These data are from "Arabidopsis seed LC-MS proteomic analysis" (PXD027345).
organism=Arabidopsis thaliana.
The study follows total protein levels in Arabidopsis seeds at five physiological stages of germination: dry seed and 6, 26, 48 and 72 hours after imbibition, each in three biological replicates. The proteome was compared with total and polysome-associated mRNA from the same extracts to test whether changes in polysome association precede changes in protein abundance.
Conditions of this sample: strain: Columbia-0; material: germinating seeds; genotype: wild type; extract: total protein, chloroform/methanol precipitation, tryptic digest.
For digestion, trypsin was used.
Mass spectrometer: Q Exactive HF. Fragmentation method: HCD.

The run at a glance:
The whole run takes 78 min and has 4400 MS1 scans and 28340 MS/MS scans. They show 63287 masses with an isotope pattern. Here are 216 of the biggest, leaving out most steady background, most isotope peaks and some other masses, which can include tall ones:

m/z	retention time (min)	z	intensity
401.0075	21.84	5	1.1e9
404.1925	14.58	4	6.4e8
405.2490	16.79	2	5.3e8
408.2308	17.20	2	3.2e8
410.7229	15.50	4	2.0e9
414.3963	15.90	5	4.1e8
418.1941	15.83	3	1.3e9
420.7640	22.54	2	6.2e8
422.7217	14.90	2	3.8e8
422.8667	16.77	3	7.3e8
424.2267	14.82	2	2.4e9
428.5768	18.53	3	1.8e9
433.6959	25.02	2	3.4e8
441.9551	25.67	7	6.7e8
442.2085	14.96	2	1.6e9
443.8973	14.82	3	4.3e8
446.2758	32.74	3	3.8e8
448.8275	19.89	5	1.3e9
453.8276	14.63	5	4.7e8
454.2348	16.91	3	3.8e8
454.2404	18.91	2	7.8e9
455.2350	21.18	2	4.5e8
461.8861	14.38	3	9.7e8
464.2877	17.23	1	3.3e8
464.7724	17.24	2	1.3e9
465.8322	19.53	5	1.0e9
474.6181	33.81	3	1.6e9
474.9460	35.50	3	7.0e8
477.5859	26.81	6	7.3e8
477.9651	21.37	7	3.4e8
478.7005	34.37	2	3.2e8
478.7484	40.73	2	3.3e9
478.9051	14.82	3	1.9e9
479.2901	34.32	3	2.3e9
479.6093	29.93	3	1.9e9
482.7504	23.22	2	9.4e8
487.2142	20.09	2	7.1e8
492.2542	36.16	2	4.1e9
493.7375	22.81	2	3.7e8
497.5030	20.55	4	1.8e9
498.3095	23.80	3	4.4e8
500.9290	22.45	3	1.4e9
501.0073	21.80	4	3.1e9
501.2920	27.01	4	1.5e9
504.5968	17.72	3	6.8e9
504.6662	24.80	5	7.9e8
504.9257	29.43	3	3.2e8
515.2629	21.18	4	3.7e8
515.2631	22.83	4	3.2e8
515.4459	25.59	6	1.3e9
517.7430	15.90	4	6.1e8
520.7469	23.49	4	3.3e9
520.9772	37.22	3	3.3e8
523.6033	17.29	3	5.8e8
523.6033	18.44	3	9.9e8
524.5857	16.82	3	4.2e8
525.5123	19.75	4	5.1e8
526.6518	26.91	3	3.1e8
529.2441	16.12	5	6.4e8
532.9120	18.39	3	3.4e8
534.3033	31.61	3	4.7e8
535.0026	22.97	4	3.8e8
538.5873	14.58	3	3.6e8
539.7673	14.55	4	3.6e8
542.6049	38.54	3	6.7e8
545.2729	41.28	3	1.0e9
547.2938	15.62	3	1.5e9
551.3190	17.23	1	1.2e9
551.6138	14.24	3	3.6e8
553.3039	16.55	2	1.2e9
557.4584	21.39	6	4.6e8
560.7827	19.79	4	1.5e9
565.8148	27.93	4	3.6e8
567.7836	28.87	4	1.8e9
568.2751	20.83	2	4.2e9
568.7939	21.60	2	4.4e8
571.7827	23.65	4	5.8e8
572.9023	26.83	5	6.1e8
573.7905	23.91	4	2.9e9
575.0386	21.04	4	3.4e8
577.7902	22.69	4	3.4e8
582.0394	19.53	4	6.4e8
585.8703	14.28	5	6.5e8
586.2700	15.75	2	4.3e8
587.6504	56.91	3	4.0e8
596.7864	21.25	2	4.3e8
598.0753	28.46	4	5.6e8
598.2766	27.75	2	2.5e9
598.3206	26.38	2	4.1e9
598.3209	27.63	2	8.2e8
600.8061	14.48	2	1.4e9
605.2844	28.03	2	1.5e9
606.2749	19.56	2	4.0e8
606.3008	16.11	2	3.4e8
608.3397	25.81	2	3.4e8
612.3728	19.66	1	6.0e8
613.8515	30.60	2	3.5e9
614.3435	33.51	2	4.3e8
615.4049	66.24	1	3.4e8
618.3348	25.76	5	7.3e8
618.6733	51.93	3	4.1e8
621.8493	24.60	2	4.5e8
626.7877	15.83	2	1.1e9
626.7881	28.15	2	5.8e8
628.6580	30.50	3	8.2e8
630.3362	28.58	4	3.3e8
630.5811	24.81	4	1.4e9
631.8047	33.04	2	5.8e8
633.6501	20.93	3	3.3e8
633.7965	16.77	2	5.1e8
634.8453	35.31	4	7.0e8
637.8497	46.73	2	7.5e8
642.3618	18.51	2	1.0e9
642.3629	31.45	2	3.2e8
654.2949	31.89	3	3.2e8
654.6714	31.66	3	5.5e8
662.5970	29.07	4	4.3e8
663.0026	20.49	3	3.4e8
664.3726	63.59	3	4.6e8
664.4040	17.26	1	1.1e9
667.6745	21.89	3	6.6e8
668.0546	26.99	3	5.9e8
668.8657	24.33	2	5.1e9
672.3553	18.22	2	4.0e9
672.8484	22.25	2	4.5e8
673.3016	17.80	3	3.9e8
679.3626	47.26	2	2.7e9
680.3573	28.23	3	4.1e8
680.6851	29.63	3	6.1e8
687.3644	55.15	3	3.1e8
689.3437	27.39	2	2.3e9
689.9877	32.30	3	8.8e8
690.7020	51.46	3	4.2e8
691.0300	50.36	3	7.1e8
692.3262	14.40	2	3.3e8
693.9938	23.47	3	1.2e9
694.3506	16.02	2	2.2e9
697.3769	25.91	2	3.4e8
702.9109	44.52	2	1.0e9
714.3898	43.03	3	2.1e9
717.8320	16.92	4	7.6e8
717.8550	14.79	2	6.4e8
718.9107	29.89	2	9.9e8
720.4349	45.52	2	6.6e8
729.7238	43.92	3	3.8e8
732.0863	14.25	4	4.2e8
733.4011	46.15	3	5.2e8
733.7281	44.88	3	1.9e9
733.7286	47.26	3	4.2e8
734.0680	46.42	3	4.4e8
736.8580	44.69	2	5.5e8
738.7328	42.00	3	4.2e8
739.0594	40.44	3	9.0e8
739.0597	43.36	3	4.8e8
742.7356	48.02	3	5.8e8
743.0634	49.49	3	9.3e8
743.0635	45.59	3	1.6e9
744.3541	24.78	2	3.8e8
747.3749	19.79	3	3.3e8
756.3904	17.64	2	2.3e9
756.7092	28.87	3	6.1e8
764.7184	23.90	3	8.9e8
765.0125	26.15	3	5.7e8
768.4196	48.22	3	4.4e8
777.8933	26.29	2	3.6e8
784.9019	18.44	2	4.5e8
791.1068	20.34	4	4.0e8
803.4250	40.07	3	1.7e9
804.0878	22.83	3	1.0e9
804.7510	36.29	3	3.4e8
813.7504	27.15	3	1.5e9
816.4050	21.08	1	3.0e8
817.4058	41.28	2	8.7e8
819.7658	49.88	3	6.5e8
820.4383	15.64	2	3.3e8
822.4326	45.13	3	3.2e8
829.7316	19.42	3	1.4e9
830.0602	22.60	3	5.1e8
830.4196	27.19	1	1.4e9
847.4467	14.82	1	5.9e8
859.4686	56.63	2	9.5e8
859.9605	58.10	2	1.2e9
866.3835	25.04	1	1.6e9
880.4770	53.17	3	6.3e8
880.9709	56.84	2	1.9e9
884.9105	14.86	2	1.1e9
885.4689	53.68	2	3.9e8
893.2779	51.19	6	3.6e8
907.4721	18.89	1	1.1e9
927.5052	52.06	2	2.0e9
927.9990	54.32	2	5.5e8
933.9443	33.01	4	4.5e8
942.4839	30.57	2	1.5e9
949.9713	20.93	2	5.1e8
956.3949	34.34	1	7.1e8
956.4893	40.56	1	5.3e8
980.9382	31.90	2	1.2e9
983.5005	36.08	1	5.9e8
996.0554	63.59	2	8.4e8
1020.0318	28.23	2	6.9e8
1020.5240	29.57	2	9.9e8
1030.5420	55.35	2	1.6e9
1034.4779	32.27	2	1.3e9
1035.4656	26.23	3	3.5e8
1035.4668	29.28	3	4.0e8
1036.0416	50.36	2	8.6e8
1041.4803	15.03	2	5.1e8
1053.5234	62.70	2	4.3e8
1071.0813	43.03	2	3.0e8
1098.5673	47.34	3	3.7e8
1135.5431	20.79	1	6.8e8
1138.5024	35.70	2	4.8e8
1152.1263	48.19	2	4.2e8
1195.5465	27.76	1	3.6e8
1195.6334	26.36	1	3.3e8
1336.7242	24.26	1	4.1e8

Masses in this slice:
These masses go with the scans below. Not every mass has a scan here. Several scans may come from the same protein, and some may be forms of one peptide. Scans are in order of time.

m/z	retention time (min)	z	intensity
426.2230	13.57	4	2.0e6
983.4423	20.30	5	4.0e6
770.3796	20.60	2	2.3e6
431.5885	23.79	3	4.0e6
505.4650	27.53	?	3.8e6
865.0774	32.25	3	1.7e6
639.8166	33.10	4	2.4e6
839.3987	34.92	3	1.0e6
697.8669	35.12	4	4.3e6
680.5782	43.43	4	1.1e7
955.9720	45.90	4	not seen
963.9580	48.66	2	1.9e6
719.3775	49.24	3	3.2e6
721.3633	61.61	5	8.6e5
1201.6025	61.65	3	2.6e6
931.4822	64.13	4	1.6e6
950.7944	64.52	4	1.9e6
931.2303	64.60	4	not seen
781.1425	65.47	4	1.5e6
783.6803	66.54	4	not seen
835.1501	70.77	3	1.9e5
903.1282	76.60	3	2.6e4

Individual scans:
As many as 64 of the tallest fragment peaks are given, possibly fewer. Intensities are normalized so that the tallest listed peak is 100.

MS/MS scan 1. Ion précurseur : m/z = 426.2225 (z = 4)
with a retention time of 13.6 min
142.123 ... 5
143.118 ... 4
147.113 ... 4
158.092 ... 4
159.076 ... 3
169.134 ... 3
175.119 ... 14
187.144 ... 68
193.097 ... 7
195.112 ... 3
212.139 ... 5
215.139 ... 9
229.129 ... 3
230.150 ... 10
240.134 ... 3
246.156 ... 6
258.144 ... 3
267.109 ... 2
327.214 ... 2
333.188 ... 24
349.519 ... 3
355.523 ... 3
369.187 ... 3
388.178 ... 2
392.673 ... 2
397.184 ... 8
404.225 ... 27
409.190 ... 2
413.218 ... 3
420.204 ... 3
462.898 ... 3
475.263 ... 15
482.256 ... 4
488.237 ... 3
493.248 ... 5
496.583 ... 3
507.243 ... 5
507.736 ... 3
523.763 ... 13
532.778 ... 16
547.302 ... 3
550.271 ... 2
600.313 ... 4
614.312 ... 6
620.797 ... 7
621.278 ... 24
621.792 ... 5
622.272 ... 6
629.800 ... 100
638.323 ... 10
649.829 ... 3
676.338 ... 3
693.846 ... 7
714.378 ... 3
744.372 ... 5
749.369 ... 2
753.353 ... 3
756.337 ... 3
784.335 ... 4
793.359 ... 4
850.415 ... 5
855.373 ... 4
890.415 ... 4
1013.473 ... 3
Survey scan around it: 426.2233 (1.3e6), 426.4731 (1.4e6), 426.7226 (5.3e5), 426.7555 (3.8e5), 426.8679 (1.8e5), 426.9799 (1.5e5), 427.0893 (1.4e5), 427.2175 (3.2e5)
Candidates, best first: {"TITKPDRHDYAASAR": 0.99}
From: Pyridoxamine 5'-phosphate oxidase family protein (At2g04690, A0A1P8AZ49)
Peak identities:
y1-NH3	158.092
internal AS	159.076
y1	175.119
a2	187.144
internal TK-H2O	212.139
b2	215.139
y2-NH3	229.129
internal TK	230.150
y2	246.156
y3	333.188
b9(3+)	355.523
internal PDR	369.187
y4	404.225
y11(3+)	420.204
y12(3+)	462.898
y5	475.263
y13(3+)	496.583
y9(2+)	523.763
b9(2+)	532.778
b10(2+)	614.312
y11-H2O(2+)	620.797
internal PDRHD	621.278
y11(2+)	629.800
y6	638.323
b11(2+)	649.829
b12-H2O(2+)	676.338
y12(2+)	693.846
y13(2+)	744.372
y7	753.353
internal PDRHDY	784.335
y8	890.415

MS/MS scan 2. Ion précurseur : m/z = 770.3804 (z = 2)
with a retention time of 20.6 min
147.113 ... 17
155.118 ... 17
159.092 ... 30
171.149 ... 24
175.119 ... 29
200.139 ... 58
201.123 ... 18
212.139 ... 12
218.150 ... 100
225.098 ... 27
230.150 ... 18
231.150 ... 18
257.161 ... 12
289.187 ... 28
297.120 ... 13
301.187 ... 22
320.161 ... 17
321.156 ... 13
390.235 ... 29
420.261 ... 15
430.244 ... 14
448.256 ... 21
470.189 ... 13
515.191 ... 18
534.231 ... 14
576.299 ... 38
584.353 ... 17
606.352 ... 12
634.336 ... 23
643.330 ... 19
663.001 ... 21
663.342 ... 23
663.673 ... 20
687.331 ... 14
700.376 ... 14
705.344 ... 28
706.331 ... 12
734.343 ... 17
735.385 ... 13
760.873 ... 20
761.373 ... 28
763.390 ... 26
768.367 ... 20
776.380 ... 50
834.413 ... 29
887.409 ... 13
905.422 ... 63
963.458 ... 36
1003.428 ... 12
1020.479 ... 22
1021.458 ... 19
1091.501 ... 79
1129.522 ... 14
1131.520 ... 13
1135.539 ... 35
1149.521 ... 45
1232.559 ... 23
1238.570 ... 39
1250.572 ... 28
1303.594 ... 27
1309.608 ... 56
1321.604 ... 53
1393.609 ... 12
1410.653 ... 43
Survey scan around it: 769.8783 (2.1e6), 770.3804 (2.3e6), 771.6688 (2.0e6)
Candidates, best first: {"KTAFWEAEGETAKA at M+1": 0.99}
From: Copper transport protein ATX1 (ATX1, Q94BT9)
Peak identities:
W immonium	159.092
y2-H2O	200.139
y2-NH3	201.123
b2-H2O	212.139
y2	218.150
b2	230.150
y3	289.187
b3	301.187
internal TAF	320.161
y4	390.235
a4	420.261
b4-H2O	430.244
b4	448.256
internal AFWE	534.231
y6	576.299
b5	634.336
y7-H2O	687.331
y7	705.344
prec-H2O(2+)	760.873
prec-H2O(2+)+i	761.373
y8	776.380
b7	834.413
y9-H2O	887.409
y9	905.422
b8	963.458
b9	1020.479
y10	1091.501
b10-H2O	1131.520
b10	1149.521
b11-H2O	1232.559
y11	1238.570
b11	1250.572
b12-H2O	1303.594
y12	1309.608
b12	1321.604
y13	1410.653

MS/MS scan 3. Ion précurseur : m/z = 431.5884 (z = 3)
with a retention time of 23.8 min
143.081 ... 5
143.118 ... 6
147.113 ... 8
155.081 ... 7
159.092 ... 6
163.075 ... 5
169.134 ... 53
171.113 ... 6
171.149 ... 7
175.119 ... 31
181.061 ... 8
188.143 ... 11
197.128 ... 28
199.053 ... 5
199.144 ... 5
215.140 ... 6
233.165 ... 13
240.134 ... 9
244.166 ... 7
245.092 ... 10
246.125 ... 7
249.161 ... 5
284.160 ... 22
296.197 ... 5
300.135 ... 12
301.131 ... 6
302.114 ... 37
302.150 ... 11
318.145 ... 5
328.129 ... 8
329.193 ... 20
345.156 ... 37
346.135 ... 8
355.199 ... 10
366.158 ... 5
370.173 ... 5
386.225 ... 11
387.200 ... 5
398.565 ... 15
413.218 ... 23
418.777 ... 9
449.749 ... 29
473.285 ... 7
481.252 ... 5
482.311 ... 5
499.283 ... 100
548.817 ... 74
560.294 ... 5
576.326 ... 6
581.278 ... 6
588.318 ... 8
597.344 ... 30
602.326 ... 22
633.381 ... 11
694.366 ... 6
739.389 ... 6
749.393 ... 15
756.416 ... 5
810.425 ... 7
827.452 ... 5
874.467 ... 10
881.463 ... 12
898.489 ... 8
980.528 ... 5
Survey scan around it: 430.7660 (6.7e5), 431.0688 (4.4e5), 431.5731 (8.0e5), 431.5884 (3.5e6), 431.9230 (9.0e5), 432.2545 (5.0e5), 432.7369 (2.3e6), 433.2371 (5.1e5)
Candidates, best first: {"VPVVAAYVYRR": 0.99}
From: Citrate synthase 4, mitochondrial (CSY4, P20115)
Peak identities:
internal AA	143.081
internal VA-CO	143.118
a2	169.134
internal VA	171.113
internal VV-CO	171.149
y1	175.119
b2	197.128
internal VV	199.144
b3	296.197
y10(3+)	398.565
y7(2+)	449.749
y8(2+)	499.283
y9(2+)	548.817
y4-NH3	576.326
y10(2+)	597.344
y5-NH3	739.389
y5	756.416
y6-NH3	810.425
y6	827.452
y7-NH3	881.463
y7	898.489
y8-NH3	980.528

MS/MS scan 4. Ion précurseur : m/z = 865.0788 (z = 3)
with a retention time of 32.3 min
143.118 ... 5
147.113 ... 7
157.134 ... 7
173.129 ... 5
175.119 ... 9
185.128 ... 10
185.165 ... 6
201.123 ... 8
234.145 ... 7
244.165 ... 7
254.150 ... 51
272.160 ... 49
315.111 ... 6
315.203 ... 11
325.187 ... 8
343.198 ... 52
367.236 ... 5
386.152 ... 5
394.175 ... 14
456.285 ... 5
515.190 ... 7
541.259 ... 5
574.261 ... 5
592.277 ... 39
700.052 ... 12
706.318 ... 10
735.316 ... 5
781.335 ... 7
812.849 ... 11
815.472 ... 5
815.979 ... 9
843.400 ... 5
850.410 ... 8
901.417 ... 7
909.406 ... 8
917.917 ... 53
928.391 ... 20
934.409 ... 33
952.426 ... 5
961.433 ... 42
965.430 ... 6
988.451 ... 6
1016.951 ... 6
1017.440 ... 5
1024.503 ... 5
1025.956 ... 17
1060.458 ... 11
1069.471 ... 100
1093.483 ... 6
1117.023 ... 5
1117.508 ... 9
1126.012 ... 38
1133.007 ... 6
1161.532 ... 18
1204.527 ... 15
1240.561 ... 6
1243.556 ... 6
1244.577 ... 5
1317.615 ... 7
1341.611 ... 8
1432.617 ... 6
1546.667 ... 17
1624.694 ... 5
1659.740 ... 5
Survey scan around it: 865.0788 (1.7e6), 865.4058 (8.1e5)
Candidates, best first: {"ASLAISESPLGTC(cam)TRDPMNPTC(cam)SK": 0.99}
From: Pyridoxamine 5'-phosphate oxidase family protein (At2g04690, A0A1P8AZ49)
Peak identities:
y1	147.113
internal LA-CO	157.134
internal SL-CO	173.129
internal LA	185.128
internal SL	201.123
y2	234.145
a3	244.165
b3-H2O	254.150
b3	272.160
a4	315.203
b4-H2O	325.187
b4	343.198
y3	394.175
b5	456.285
y5-H2O	574.261
y5	592.277
y6	706.318
y14(2+)	812.849
y16-NH3(2+)	909.406
y16(2+)	917.917
y8	934.409
y17-H2O(2+)	952.426
y17(2+)	961.433
y18-H2O(2+)	1016.951
y18-NH3(2+)	1017.440
y18(2+)	1025.956
y19-H2O(2+)	1060.458
y19(2+)	1069.471
y20-NH3(2+)	1117.508
y20(2+)	1126.012
y21(2+)	1161.532
y14	1624.694

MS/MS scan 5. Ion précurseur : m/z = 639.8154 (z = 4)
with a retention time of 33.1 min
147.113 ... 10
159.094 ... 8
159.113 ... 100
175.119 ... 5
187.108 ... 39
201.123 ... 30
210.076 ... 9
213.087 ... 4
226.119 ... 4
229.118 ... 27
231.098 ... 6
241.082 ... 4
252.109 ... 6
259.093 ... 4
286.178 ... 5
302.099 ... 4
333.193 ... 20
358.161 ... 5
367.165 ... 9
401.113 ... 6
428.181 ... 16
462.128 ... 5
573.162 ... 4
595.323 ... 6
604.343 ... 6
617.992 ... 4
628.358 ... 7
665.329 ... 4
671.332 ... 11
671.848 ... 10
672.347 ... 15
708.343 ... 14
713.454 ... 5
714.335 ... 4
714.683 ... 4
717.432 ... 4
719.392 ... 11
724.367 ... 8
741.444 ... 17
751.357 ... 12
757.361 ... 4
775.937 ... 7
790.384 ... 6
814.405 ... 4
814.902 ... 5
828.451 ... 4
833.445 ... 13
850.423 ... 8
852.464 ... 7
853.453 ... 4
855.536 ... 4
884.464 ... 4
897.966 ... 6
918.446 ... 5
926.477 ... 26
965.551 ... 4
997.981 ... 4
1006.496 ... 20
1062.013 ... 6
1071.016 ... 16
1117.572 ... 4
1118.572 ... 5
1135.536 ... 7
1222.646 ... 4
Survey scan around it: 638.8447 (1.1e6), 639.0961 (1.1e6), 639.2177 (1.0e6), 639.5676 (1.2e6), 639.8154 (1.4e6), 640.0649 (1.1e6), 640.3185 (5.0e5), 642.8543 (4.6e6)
Candidates, best first: {"SVVEEC(cam)GEDISKEQLKEYVWK at M+1": 0.99}
From: Citrate synthase 4, mitochondrial (CSY4, P20115)
Peak identities:
y1	147.113
W immonium	159.094
a2	159.113
b2	187.108
internal IS	201.123
internal VE	229.118
internal EE-CO	231.098
internal EE-H2O	241.082
internal EE	259.093
b3	286.178
internal GED	302.099
y2	333.193
internal VEE	358.161
internal C(cam)GED	462.128
y4	595.323
y15(3+)	617.992
y16(3+)	671.332
y11(2+)	719.392
y5	724.367
y18(3+)	757.361
y12(2+)	775.937
y19(3+)	790.384
y13(2+)	833.445
y6	852.464
y14(2+)	897.966
y15(2+)	926.477
y7	965.551
y16-NH3(2+)	997.981
y16(2+)	1006.496
y17-H2O(2+)	1062.013
y17(2+)	1071.016
y18(2+)	1135.536
y9	1222.646

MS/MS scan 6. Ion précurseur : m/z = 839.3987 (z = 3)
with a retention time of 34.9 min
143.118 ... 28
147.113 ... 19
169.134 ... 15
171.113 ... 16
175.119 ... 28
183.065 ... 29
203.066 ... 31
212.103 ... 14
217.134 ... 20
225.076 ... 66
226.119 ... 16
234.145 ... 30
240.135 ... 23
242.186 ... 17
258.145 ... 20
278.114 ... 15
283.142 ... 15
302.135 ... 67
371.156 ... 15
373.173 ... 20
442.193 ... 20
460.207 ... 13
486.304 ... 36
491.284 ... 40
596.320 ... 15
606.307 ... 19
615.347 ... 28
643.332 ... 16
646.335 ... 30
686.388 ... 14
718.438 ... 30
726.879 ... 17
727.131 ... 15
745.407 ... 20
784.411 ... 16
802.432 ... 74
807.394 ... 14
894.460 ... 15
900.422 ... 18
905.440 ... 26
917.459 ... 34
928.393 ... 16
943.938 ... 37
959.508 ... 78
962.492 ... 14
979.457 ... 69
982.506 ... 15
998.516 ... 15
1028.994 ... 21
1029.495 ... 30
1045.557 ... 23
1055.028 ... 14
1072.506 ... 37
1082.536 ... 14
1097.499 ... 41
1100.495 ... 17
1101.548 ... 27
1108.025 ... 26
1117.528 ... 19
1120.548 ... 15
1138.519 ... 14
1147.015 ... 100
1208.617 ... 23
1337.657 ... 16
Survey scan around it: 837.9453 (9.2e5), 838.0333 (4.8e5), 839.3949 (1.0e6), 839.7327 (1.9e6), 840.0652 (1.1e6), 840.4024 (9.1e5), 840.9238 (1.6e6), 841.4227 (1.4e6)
Candidates, best first: {"SDVASVASADEFEYKDPVDGSISK": 0.99}
From: Probable phosphoglucomutase, cytoplasmic 1 (At1g23190, O49299)
Peak identities:
y1	147.113
b2	203.066
y2	234.145
internal VAS-H2O	240.135
internal VAS	258.145
b3	302.135
b4	373.173
b5-H2O	442.193
b5	460.207
y5	491.284
y6	606.307
y8	802.432
y14(2+)	807.394
y16(2+)	900.422
y9	917.459
y17(2+)	943.938
y18(2+)	979.457
y19(2+)	1028.994
y19(2+)+i	1029.495
y10	1045.557
y20(2+)	1072.506
y21(2+)	1108.025
y11	1208.617
y12	1337.657

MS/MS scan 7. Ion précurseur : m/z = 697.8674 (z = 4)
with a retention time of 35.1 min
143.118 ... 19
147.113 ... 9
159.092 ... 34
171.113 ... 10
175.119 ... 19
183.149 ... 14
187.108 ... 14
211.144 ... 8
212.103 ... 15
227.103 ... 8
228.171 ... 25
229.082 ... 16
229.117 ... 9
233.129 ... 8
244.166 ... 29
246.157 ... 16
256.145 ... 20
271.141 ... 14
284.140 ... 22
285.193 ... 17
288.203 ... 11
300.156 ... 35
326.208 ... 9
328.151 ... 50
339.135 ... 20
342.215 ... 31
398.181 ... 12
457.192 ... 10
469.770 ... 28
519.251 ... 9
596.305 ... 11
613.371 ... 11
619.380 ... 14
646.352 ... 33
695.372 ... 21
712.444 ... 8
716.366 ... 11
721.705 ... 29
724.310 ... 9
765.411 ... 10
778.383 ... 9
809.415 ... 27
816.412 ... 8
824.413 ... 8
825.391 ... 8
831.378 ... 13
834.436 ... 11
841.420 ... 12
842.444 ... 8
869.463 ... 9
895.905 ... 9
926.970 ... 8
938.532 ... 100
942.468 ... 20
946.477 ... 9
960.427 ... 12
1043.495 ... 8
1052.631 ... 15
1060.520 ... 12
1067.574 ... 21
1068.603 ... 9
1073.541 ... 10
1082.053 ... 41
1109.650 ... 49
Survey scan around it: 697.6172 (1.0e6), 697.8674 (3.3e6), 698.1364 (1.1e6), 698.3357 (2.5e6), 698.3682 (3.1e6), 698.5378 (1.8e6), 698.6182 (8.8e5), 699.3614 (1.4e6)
Candidates, best first: {"VKNPWPNVDAHSGVLLNHYGLTEAR at M+1": 0.99}
From: Citrate synthase 4, mitochondrial (CSY4, P20115)
Peak identities:
W immonium	159.092
y1	175.119
b2-NH3	211.144
b2	228.171
y2	246.157
b3	342.215
internal NPW	398.181
y6	646.352
y20(3+)	721.705
y14(2+)	765.411
y7	809.415
y16(2+)	869.463
y17(2+)	926.970
y8	946.477
y9-NH3	1043.495
y9	1060.520
y20-NH3(2+)	1073.541
y20(2+)	1082.053

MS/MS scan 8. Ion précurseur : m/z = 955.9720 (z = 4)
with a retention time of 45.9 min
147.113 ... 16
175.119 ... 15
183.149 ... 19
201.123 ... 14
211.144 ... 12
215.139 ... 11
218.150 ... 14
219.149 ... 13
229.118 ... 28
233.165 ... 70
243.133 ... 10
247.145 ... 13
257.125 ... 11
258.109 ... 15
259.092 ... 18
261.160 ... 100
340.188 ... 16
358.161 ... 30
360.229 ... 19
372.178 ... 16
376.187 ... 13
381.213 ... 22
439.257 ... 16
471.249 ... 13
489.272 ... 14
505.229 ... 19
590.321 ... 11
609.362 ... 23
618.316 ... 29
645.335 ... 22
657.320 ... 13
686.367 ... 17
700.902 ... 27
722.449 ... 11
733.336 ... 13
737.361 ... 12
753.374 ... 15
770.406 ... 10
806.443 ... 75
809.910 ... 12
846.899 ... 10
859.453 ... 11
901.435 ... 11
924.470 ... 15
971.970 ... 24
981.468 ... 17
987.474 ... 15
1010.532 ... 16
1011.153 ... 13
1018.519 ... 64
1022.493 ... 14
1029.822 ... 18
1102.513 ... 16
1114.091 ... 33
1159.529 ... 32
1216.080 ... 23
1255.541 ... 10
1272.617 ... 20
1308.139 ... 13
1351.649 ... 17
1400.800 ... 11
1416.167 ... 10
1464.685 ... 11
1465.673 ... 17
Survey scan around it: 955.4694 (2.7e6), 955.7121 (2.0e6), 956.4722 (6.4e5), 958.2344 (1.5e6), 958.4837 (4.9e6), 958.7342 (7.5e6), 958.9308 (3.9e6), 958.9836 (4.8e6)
Candidates, best first: {"IFVEELGAQESALLNC(cam)TPKEDFGGGHPDPNLTYAK at M+3": 0.98}
From: Probable phosphoglucomutase, cytoplasmic 1 (At1g23190, O49299)
Peak identities:
y1	147.113
y2-NH3	201.123
internal LT	215.139
y2	218.150
internal FV-CO	219.149
internal VE	229.118
a2	233.165
internal EL	243.133
internal FV	247.145
internal GAQ	257.125
internal QE	258.109
internal EE	259.092
b2	261.160
internal VEE	358.161
b3	360.229
internal EEL	372.178
internal FVE	376.187
y3	381.213
internal VEEL	471.249
b4	489.272
internal FVEE	505.229
a5	590.321
b5	618.316
y14(2+)	737.361
b7-H2O	770.406
y7	806.443
b8	859.453
y25(3+)	901.435
y18(2+)	971.970
y9	1018.519
y19(2+)	1022.493
y29(3+)	1029.822
y20(2+)	1102.513
y21(2+)	1159.529
y22(2+)	1216.080
y23(2+)	1272.617
y24(2+)	1308.139
y25(2+)	1351.649
y26(2+)	1416.167

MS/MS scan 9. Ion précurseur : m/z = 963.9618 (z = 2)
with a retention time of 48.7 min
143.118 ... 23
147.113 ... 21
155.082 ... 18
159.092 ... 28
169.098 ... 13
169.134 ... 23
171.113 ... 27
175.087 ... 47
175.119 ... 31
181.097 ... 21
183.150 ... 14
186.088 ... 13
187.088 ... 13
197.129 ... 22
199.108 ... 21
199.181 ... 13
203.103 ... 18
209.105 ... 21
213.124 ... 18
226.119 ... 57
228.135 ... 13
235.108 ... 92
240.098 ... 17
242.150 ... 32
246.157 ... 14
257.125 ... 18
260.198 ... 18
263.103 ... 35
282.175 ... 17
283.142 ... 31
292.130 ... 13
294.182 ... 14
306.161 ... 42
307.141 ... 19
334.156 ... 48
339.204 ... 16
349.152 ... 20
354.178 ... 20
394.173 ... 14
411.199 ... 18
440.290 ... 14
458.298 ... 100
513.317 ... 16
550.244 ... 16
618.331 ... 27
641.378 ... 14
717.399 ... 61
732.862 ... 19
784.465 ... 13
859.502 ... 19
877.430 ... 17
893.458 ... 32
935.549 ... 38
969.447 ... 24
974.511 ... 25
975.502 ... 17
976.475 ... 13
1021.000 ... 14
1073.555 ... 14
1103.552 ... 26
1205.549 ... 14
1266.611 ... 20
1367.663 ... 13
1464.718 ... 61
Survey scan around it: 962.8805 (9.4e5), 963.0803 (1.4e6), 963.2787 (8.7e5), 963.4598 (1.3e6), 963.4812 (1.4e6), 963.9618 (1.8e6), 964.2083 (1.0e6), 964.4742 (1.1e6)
Candidates, best first: {"FWEPTYEDC(cam)LNLIAR": 0.99}
From: Citrate synthase 4, mitochondrial (CSY4, P20115)
Peak identities:
W immonium	159.092
y1	175.119
y2	246.157
a2	306.161
b2	334.156
y12(2+)	732.862
y8	974.511
y9	1103.552
y10	1266.611
y11	1367.663
y12	1464.718

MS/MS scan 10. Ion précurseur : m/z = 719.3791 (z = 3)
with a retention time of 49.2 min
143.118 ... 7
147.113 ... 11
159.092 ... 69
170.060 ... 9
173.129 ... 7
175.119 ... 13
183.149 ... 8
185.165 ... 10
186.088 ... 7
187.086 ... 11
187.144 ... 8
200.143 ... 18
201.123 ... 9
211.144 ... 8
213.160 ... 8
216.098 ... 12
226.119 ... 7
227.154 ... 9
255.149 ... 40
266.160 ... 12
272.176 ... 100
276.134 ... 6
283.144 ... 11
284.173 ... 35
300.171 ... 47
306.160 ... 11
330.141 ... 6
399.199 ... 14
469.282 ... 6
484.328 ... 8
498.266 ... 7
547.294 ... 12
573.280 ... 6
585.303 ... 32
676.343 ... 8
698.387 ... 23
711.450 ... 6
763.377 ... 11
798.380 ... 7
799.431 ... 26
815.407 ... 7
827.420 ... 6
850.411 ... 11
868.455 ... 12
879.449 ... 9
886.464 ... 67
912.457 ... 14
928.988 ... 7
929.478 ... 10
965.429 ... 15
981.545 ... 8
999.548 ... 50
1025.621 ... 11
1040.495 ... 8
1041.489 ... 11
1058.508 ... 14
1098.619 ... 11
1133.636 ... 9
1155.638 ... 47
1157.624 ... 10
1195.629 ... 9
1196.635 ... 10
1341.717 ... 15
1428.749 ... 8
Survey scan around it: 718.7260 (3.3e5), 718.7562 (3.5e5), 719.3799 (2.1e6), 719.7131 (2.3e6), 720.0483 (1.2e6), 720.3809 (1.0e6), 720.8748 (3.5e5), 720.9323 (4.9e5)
Candidates, best first: {"WLVSQNSWGVLSTLSVDHK": 0.99}
From: Pyridoxamine 5'-phosphate oxidase family protein (At2g04690, A0A1P8AZ49)
Peak identities:
y1	147.113
W immonium	159.092
internal LS-CO	173.129
internal LV-CO	185.165
internal LS	201.123
internal LV	213.160
internal SQ	216.098
y2-H2O	266.160
a2	272.176
y2	284.173
b2	300.171
internal SQN	330.141
y3	399.199
y4	498.266
y5	585.303
y6	698.387
b7-NH3	798.380
y7	799.431
b7	815.407
y15-NH3(2+)	827.420
y8-H2O	868.455
y16(2+)	879.449
y8	886.464
y17(2+)	928.988
y9-H2O	981.545
y9	999.548
b9-H2O	1040.495
b9-NH3	1041.489
b9	1058.508
y10	1098.619
y11	1155.638
y12	1341.717
y13	1428.749

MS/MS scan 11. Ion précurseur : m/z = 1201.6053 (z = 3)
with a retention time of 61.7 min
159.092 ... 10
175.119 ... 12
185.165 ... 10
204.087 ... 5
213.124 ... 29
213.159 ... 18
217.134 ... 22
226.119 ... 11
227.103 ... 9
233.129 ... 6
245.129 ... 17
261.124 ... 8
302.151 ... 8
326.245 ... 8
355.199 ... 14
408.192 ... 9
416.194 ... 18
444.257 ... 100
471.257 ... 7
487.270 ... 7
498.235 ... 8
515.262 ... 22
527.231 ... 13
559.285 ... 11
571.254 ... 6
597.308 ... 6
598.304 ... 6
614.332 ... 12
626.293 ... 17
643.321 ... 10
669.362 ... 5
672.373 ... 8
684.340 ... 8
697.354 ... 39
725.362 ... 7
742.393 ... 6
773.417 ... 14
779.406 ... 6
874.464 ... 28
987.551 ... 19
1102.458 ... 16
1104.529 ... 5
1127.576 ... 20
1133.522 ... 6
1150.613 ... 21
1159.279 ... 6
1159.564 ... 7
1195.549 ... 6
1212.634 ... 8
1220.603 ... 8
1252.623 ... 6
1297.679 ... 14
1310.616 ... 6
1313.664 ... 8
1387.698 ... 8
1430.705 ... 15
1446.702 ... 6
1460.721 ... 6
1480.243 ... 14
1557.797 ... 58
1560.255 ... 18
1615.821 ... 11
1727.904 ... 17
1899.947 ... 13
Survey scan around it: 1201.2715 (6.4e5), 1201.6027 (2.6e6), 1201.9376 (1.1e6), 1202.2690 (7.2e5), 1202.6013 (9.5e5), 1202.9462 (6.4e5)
Candidates, best first: {"GAPFGNVVSFSDGLPEKGN(deam)GIPYFYLTTLDPTAR at M+1": 0.90}
From: Pyridoxamine 5'-phosphate oxidase family protein (At2g04690, A0A1P8AZ49)
Peak identities:
y1	175.119
internal PF-CO	217.134
b3	226.119
internal PE	227.103
internal PY-CO	233.129
internal PF	245.129
internal PY	261.124
internal PFG	302.151
internal PEK	355.199
internal PYF	408.192
internal PFGN	416.194
y4	444.257
internal PFGNV	515.262
b6-NH3	527.231
y5	559.285
internal PYFY	571.254
internal PFGNVV	614.332
b7-NH3	626.293
b7	643.321
y6	672.373
internal PYFYL	684.340
b8-NH3	725.362
b8	742.393
y7	773.417
y13(2+)	779.406
y8	874.464
y9	987.551
y20(2+)	1127.576
y10	1150.613
y22(2+)	1212.634
y11	1297.679
y24(2+)	1313.664
y26(2+)	1430.705
y27(2+)	1480.243
y13	1557.797
y15	1727.904
y17	1899.947

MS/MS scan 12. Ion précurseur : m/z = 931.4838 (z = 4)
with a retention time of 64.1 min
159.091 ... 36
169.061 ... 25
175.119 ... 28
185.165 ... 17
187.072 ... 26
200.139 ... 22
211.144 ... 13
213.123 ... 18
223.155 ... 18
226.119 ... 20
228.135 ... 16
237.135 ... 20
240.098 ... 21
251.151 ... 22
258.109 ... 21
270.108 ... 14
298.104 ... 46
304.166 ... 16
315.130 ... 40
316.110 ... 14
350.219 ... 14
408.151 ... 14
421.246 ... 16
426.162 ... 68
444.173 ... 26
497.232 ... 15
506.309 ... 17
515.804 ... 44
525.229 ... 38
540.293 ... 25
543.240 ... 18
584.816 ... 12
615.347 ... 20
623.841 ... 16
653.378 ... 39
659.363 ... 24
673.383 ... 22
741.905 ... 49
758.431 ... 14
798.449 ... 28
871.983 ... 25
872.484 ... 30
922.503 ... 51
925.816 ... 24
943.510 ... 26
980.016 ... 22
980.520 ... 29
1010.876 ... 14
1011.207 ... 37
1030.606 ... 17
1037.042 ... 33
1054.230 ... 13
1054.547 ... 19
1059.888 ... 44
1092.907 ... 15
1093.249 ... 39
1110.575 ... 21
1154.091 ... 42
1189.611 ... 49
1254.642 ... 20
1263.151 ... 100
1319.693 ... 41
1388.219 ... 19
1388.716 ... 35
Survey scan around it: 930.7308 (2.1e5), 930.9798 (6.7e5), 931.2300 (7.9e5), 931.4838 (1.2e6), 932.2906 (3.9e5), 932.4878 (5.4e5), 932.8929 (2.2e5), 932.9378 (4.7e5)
Candidates, best first: {"EGEQVFGVVHIFASFNDTFIHVTDLSGRETLVR at M+3": 0.99}
From: Small ribosomal subunit protein uS11z (RPS14A, Q9SIH0) (or a close relative)
Peak identities:
b2-H2O	169.061
y1	175.119
b2	187.072
internal QV-CO	200.139
internal HI-CO	223.155
internal QV	228.135
internal VH	237.135
internal EQ-H2O	240.098
internal HI	251.151
internal EQ	258.109
b3-H2O	298.104
internal VFG	304.166
internal GEQ	315.130
b3	316.110
internal VHI	350.219
b4-H2O	426.162
b4	444.173
y9(2+)	515.804
b5-H2O	525.229
b5	543.240
y16(3+)	615.347
y11(2+)	623.841
y12(2+)	673.383
y13(2+)	741.905
y14(2+)	798.449
y15(2+)	871.983
y15(2+)+i	872.484
y16(2+)	922.503
y24(3+)	925.816
y17(2+)	980.016
y17(2+)+i	980.520
y27(3+)	1010.876
y27(3+)+i	1011.207
y9	1030.606
y18(2+)	1037.042
y28(3+)	1059.888
y29(3+)	1092.907
y29(3+)+i	1093.249
y19(2+)	1110.575
y20(2+)	1154.091
y21(2+)	1189.611
y22-NH3(2+)	1254.642
y22(2+)	1263.151
y23(2+)	1319.693
y24(2+)	1388.219
y24(2+)+i	1388.716

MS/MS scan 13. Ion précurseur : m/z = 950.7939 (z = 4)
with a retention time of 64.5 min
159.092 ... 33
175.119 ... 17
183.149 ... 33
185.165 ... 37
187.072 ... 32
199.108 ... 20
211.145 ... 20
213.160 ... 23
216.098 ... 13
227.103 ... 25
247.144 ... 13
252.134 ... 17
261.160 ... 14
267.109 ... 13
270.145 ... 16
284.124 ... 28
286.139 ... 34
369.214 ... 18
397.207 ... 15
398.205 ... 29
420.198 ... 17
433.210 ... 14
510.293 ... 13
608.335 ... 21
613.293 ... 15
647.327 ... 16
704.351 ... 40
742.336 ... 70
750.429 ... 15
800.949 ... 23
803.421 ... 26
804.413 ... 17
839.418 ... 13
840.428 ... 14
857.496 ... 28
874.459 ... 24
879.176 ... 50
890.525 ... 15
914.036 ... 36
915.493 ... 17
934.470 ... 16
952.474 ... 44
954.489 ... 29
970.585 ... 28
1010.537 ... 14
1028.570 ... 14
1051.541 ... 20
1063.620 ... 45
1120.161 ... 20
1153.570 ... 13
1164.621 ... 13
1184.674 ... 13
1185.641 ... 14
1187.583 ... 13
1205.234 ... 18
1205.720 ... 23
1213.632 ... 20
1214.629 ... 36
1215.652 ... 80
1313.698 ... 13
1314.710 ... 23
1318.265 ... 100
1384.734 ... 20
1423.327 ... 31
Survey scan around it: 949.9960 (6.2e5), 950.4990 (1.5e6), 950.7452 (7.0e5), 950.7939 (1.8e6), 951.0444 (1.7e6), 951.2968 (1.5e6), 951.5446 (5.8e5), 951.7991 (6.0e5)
Candidates, best first: {"VLPTAQSGAEPLPEGLLWLLLTGKVPSKEQVEALSK at M+1": 0.90}
From: Citrate synthase 4, mitochondrial (CSY4, P20115)
Peak identities:
W immonium	159.092
internal LP-CO	183.149
a2	185.165
internal EG	187.072
internal PT	199.108
internal LP	211.145
b2	213.160
internal QS	216.098
internal EP	227.103
internal PTA-H2O	252.134
internal PTA	270.145
internal PEG	284.124
internal LPEG	397.207
internal PTAQ	398.205
internal PEGLL	510.293
y11(2+)	608.335
y14(2+)	750.429
y15(2+)	800.949
y16(2+)	857.496
y24(3+)	879.176
y17(2+)	914.036
b10	954.489
y18(2+)	970.585
b11	1051.541
y19(2+)	1063.620
y20(2+)	1120.161
b12	1164.621
y11	1215.652
y12	1314.710
y24(2+)	1318.265
y26(2+)	1423.327

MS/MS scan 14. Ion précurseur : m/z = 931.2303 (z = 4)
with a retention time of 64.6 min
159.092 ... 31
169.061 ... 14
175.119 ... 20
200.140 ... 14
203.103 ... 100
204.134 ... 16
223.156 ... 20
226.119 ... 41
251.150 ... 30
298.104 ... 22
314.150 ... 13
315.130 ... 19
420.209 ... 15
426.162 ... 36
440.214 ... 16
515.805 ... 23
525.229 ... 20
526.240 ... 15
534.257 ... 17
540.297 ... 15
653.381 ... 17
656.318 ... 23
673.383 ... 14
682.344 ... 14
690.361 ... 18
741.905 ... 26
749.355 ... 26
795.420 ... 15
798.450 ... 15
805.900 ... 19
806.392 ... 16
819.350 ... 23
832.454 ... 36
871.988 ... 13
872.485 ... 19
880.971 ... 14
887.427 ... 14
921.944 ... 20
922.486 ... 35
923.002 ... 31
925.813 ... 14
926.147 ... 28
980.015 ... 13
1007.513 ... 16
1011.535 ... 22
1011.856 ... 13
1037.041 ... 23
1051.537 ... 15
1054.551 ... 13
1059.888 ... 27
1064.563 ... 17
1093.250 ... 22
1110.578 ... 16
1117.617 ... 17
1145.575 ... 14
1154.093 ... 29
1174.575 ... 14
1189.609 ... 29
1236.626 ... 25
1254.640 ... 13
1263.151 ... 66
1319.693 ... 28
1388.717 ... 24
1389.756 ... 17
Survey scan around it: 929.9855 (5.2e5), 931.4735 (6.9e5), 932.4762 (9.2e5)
Candidates, best first: {"EGEQVFGVVHIFASFNDTFIHVTDLSGRETLVR at M+2": 0.90}
From: Small ribosomal subunit protein uS11z (RPS14A, Q9SIH0) (or a close relative)
Peak identities:
b2-H2O	169.061
y1	175.119
b3-H2O	298.104
internal GEQ	315.130
b4-H2O	426.162
y9(2+)	515.805
b5-H2O	525.229
y12(2+)	673.383
y13(2+)	741.905
y14(2+)	798.450
y15(2+)	871.988
y15(2+)+i	872.485
y24(3+)	925.813
y24(3+)+i	926.147
y17(2+)	980.015
y18(2+)	1037.041
y28(3+)	1059.888
y19(2+)	1110.578
y20-NH3(2+)	1145.575
y20(2+)	1154.093
y21(2+)	1189.609
y22-NH3(2+)	1254.640
y22(2+)	1263.151
y23(2+)	1319.693

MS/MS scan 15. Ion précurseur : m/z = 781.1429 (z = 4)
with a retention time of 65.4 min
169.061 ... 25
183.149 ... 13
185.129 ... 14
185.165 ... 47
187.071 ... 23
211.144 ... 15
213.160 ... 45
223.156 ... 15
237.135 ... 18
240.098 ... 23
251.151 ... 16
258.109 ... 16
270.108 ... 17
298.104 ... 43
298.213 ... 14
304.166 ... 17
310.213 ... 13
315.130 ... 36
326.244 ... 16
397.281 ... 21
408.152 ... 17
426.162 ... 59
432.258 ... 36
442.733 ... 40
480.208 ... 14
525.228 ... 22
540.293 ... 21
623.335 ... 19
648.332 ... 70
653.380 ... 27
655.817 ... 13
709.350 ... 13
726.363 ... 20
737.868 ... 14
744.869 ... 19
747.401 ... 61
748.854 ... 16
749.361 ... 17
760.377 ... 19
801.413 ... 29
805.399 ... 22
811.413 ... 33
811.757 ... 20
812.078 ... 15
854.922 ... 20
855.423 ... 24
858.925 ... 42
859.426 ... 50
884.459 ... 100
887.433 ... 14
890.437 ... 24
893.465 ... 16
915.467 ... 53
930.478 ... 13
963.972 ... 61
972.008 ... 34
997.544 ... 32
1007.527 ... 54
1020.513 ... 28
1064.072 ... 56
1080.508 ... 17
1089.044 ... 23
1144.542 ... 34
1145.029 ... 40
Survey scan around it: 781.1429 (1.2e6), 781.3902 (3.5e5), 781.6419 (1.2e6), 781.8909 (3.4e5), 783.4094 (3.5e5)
Candidates, best first: {"EGEQVFGVVHIFASFNDTFIHVTDLSGR": 0.99}
From: Small ribosomal subunit protein uS11z (RPS14A, Q9SIH0) (or a close relative)
Peak identities:
b2-H2O	169.061
b2	187.071
internal HI-CO	223.156
internal VH	237.135
internal EQ-H2O	240.098
internal HI	251.151
internal EQ	258.109
b3-H2O	298.104
internal VFG	304.166
internal GEQ	315.130
b4-H2O	426.162
y4	432.258
y8(2+)	442.733
b5-H2O	525.228
y11(2+)	623.335
y6	648.332
y19(3+)	726.363
y13(2+)	737.868
y7	747.401
y15(2+)	854.922
y15(2+)+i	855.423
y8	884.459
y16(2+)	890.437
y24(3+)	893.465
y17(2+)	963.972
y9	997.544
y18(2+)	1020.513
y19(2+)	1089.044

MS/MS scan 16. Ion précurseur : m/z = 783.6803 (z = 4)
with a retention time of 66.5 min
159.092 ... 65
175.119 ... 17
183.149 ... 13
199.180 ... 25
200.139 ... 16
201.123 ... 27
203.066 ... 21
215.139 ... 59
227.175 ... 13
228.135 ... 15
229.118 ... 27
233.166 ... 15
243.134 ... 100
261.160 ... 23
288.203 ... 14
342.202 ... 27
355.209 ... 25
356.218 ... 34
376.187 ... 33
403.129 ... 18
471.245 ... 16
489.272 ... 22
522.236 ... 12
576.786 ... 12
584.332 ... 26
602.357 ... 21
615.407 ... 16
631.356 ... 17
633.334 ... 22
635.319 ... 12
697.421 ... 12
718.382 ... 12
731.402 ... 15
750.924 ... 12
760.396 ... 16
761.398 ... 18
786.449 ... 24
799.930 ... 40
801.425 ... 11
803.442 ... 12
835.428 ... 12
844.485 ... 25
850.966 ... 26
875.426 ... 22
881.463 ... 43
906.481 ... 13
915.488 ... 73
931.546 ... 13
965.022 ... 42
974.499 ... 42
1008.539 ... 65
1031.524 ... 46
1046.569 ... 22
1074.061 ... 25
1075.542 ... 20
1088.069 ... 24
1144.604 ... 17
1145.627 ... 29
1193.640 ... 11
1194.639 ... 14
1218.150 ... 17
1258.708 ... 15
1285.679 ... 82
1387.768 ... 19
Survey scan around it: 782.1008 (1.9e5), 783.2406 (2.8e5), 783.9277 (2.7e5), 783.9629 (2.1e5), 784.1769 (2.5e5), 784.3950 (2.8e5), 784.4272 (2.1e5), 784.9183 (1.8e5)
Candidates, best first: {"LEIIDIFLINWYGGAKPITVDEYLHAK": 0.99}
From: Pyridoxamine 5'-phosphate oxidase family protein (At2g04690, A0A1P8AZ49)
Peak identities:
W immonium	159.092
internal II-CO	199.180
y2-H2O	200.139
y2-NH3	201.123
a2	215.139
internal II	227.175
internal IN	228.135
internal ID	229.118
internal IF-CO	233.166
b2	243.134
internal IF	261.160
internal IID	342.202
y3	355.209
b3	356.218
internal DIF	376.187
internal EIID	471.245
internal IDIF	489.272
b5	584.332
y5	631.356
y6	760.396
y15(2+)	799.930
b7	844.485
y7	875.426
y16(2+)	881.463
b16-NH3(2+)	915.488
y8	974.499
y18(2+)	1031.524
y9	1075.542
y19(2+)	1088.069
y20(2+)	1144.604
y21(2+)	1218.150
y11	1285.679
Further peaks fit a co-eluting peptide: SDMSVEEAIELVDKC(cam)ILEIR [z=3] - y1 175.119, b2 203.066, y2 288.203, y6 803.442, y7 931.546, y8 1046.569, y11 1387.768

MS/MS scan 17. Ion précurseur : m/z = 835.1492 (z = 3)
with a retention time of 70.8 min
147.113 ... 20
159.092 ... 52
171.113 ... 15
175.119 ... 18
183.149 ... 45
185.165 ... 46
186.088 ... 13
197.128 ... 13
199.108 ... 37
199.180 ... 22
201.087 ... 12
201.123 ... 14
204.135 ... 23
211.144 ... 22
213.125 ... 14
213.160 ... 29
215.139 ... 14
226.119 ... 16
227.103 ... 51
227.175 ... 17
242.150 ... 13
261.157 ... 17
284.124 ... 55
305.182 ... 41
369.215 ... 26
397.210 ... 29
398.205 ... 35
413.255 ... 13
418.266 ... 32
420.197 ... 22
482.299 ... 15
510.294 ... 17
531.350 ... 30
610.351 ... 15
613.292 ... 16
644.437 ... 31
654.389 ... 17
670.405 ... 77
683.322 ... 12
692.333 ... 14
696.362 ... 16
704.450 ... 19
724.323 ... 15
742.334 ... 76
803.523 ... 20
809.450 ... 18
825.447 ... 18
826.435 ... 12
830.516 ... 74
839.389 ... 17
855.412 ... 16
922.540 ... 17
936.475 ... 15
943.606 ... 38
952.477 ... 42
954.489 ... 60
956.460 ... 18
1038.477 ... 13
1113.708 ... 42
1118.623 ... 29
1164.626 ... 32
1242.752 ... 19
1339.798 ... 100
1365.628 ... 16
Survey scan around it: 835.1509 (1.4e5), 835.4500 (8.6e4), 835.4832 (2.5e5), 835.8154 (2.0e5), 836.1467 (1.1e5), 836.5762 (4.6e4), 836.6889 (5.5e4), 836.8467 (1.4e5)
Candidates, best first: {"VLPTAQSGAEPLPEGLLWLLLTGK": 0.99}
From: Citrate synthase 4, mitochondrial (CSY4, P20115)
Peak identities:
y1	147.113
W immonium	159.092
internal GL	171.113
internal LP-CO	183.149
a2	185.165
internal LT-H2O	197.128
internal PT	199.108
internal LL-CO	199.180
internal AE	201.087
y4-NH3(2+)	201.123
y2	204.135
internal LP	211.144
b2	213.160
internal LT	215.139
internal EP	227.103
internal LL	227.175
internal PEG	284.124
y3	305.182
internal LPEG	397.210
internal PTAQ	398.205
internal LLW	413.255
y4	418.266
b5	482.299
internal PEGLL	510.294
y5	531.350
b6	610.351
y6	644.437
y12(2+)	670.405
b9	825.447
y7	830.516
b10-H2O	936.475
y8	943.606
b10	954.489
y10	1113.708
b12	1164.626
y11	1242.752
y12	1339.798

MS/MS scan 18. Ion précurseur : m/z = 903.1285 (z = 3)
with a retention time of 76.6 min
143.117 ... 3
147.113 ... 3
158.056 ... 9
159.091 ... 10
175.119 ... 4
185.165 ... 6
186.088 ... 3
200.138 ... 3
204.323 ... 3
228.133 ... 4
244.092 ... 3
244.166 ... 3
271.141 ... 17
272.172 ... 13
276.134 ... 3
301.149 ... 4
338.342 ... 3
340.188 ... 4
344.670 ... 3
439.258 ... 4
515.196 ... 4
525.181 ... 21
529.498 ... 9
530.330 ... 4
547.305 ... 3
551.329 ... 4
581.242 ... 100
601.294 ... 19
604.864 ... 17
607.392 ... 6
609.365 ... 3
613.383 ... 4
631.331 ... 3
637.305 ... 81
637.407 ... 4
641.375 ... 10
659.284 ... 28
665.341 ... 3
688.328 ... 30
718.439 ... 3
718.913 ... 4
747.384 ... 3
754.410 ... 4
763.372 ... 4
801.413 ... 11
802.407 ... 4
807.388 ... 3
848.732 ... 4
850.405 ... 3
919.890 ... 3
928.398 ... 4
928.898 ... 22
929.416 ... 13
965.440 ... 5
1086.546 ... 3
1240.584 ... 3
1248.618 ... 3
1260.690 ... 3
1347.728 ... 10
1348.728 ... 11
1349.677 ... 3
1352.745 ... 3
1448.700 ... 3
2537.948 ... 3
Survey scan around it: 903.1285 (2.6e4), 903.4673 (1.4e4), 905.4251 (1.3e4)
Candidates, best first: no confident match

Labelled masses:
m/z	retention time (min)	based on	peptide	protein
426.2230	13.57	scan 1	TITKPDRHDYAASAR	Pyridoxamine 5'-phosphate oxidase family protein (A0A1P8AZ49)
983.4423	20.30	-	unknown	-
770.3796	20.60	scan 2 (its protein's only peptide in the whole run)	KTAFWEAEGETAKA at M+1	ATX1 (rests on one peptide)
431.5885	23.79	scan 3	VPVVAAYVYRR	CSY4
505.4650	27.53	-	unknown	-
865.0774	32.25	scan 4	ASLAISESPLGTC(cam)TRDPMNPTC(cam)SK	Pyridoxamine 5'-phosphate oxidase family protein (A0A1P8AZ49)
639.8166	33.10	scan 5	SVVEEC(cam)GEDISKEQLKEYVWK at M+1	CSY4
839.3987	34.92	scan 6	SDVASVASADEFEYKDPVDGSISK	At1g23190
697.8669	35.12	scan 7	VKNPWPNVDAHSGVLLNHYGLTEAR at M+1	CSY4
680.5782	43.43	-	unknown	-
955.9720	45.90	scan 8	IFVEELGAQESALLNC(cam)TPKEDFGGGHPDPNLTYAK at M+3	At1g23190
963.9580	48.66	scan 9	FWEPTYEDC(cam)LNLIAR	CSY4
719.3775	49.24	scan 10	WLVSQNSWGVLSTLSVDHK	Pyridoxamine 5'-phosphate oxidase family protein (A0A1P8AZ49)
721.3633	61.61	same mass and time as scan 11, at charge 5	GAPFGNVVSFSDGLPEKGN(deam)GIPYFYLTTLDPTAR at M+1	Pyridoxamine 5'-phosphate oxidase family protein (A0A1P8AZ49)
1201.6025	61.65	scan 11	GAPFGNVVSFSDGLPEKGN(deam)GIPYFYLTTLDPTAR at M+1	Pyridoxamine 5'-phosphate oxidase family protein (A0A1P8AZ49)
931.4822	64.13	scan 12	EGEQVFGVVHIFASFNDTFIHVTDLSGRETLVR at M+3	RPS14A (or a close relative)
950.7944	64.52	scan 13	VLPTAQSGAEPLPEGLLWLLLTGKVPSKEQVEALSK at M+1	CSY4
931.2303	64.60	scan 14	EGEQVFGVVHIFASFNDTFIHVTDLSGRETLVR at M+2	RPS14A (or a close relative)
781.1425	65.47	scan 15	EGEQVFGVVHIFASFNDTFIHVTDLSGR	RPS14A (or a close relative)
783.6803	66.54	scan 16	LEIIDIFLINWYGGAKPITVDEYLHAK	Pyridoxamine 5'-phosphate oxidase family protein (A0A1P8AZ49)
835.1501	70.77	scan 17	VLPTAQSGAEPLPEGLLWLLLTGK	CSY4
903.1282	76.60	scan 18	unknown	-

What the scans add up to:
- Scans 1, 4, 10, 11 and 16: 5 peptides of Pyridoxamine 5'-phosphate oxidase family protein (At2g04690, A0A1P8AZ49). These scans cover residues 33-100, 108-131 and 203-229 of its 230 residues.
- Scans 3, 5, 7, 9, 13 and 17: 6 peptides of Citrate synthase 4, mitochondrial (CSY4, P20115). These scans cover residues 112-147, 202-227, 321-341 and 401-425 of its 474 residues.
- Scans 6 and 8: 2 peptides of Probable phosphoglucomutase, cytoplasmic 1 (At1g23190, O49299). These scans cover residues 240-274 and 484-507 of its 583 residues.
- Scans 12, 14 and 15: 2 peptides of Small ribosomal subunit protein uS11z (RPS14A, Q9SIH0). These scans cover residues 22-54 of its 150 residues. Each could also come from a close relative.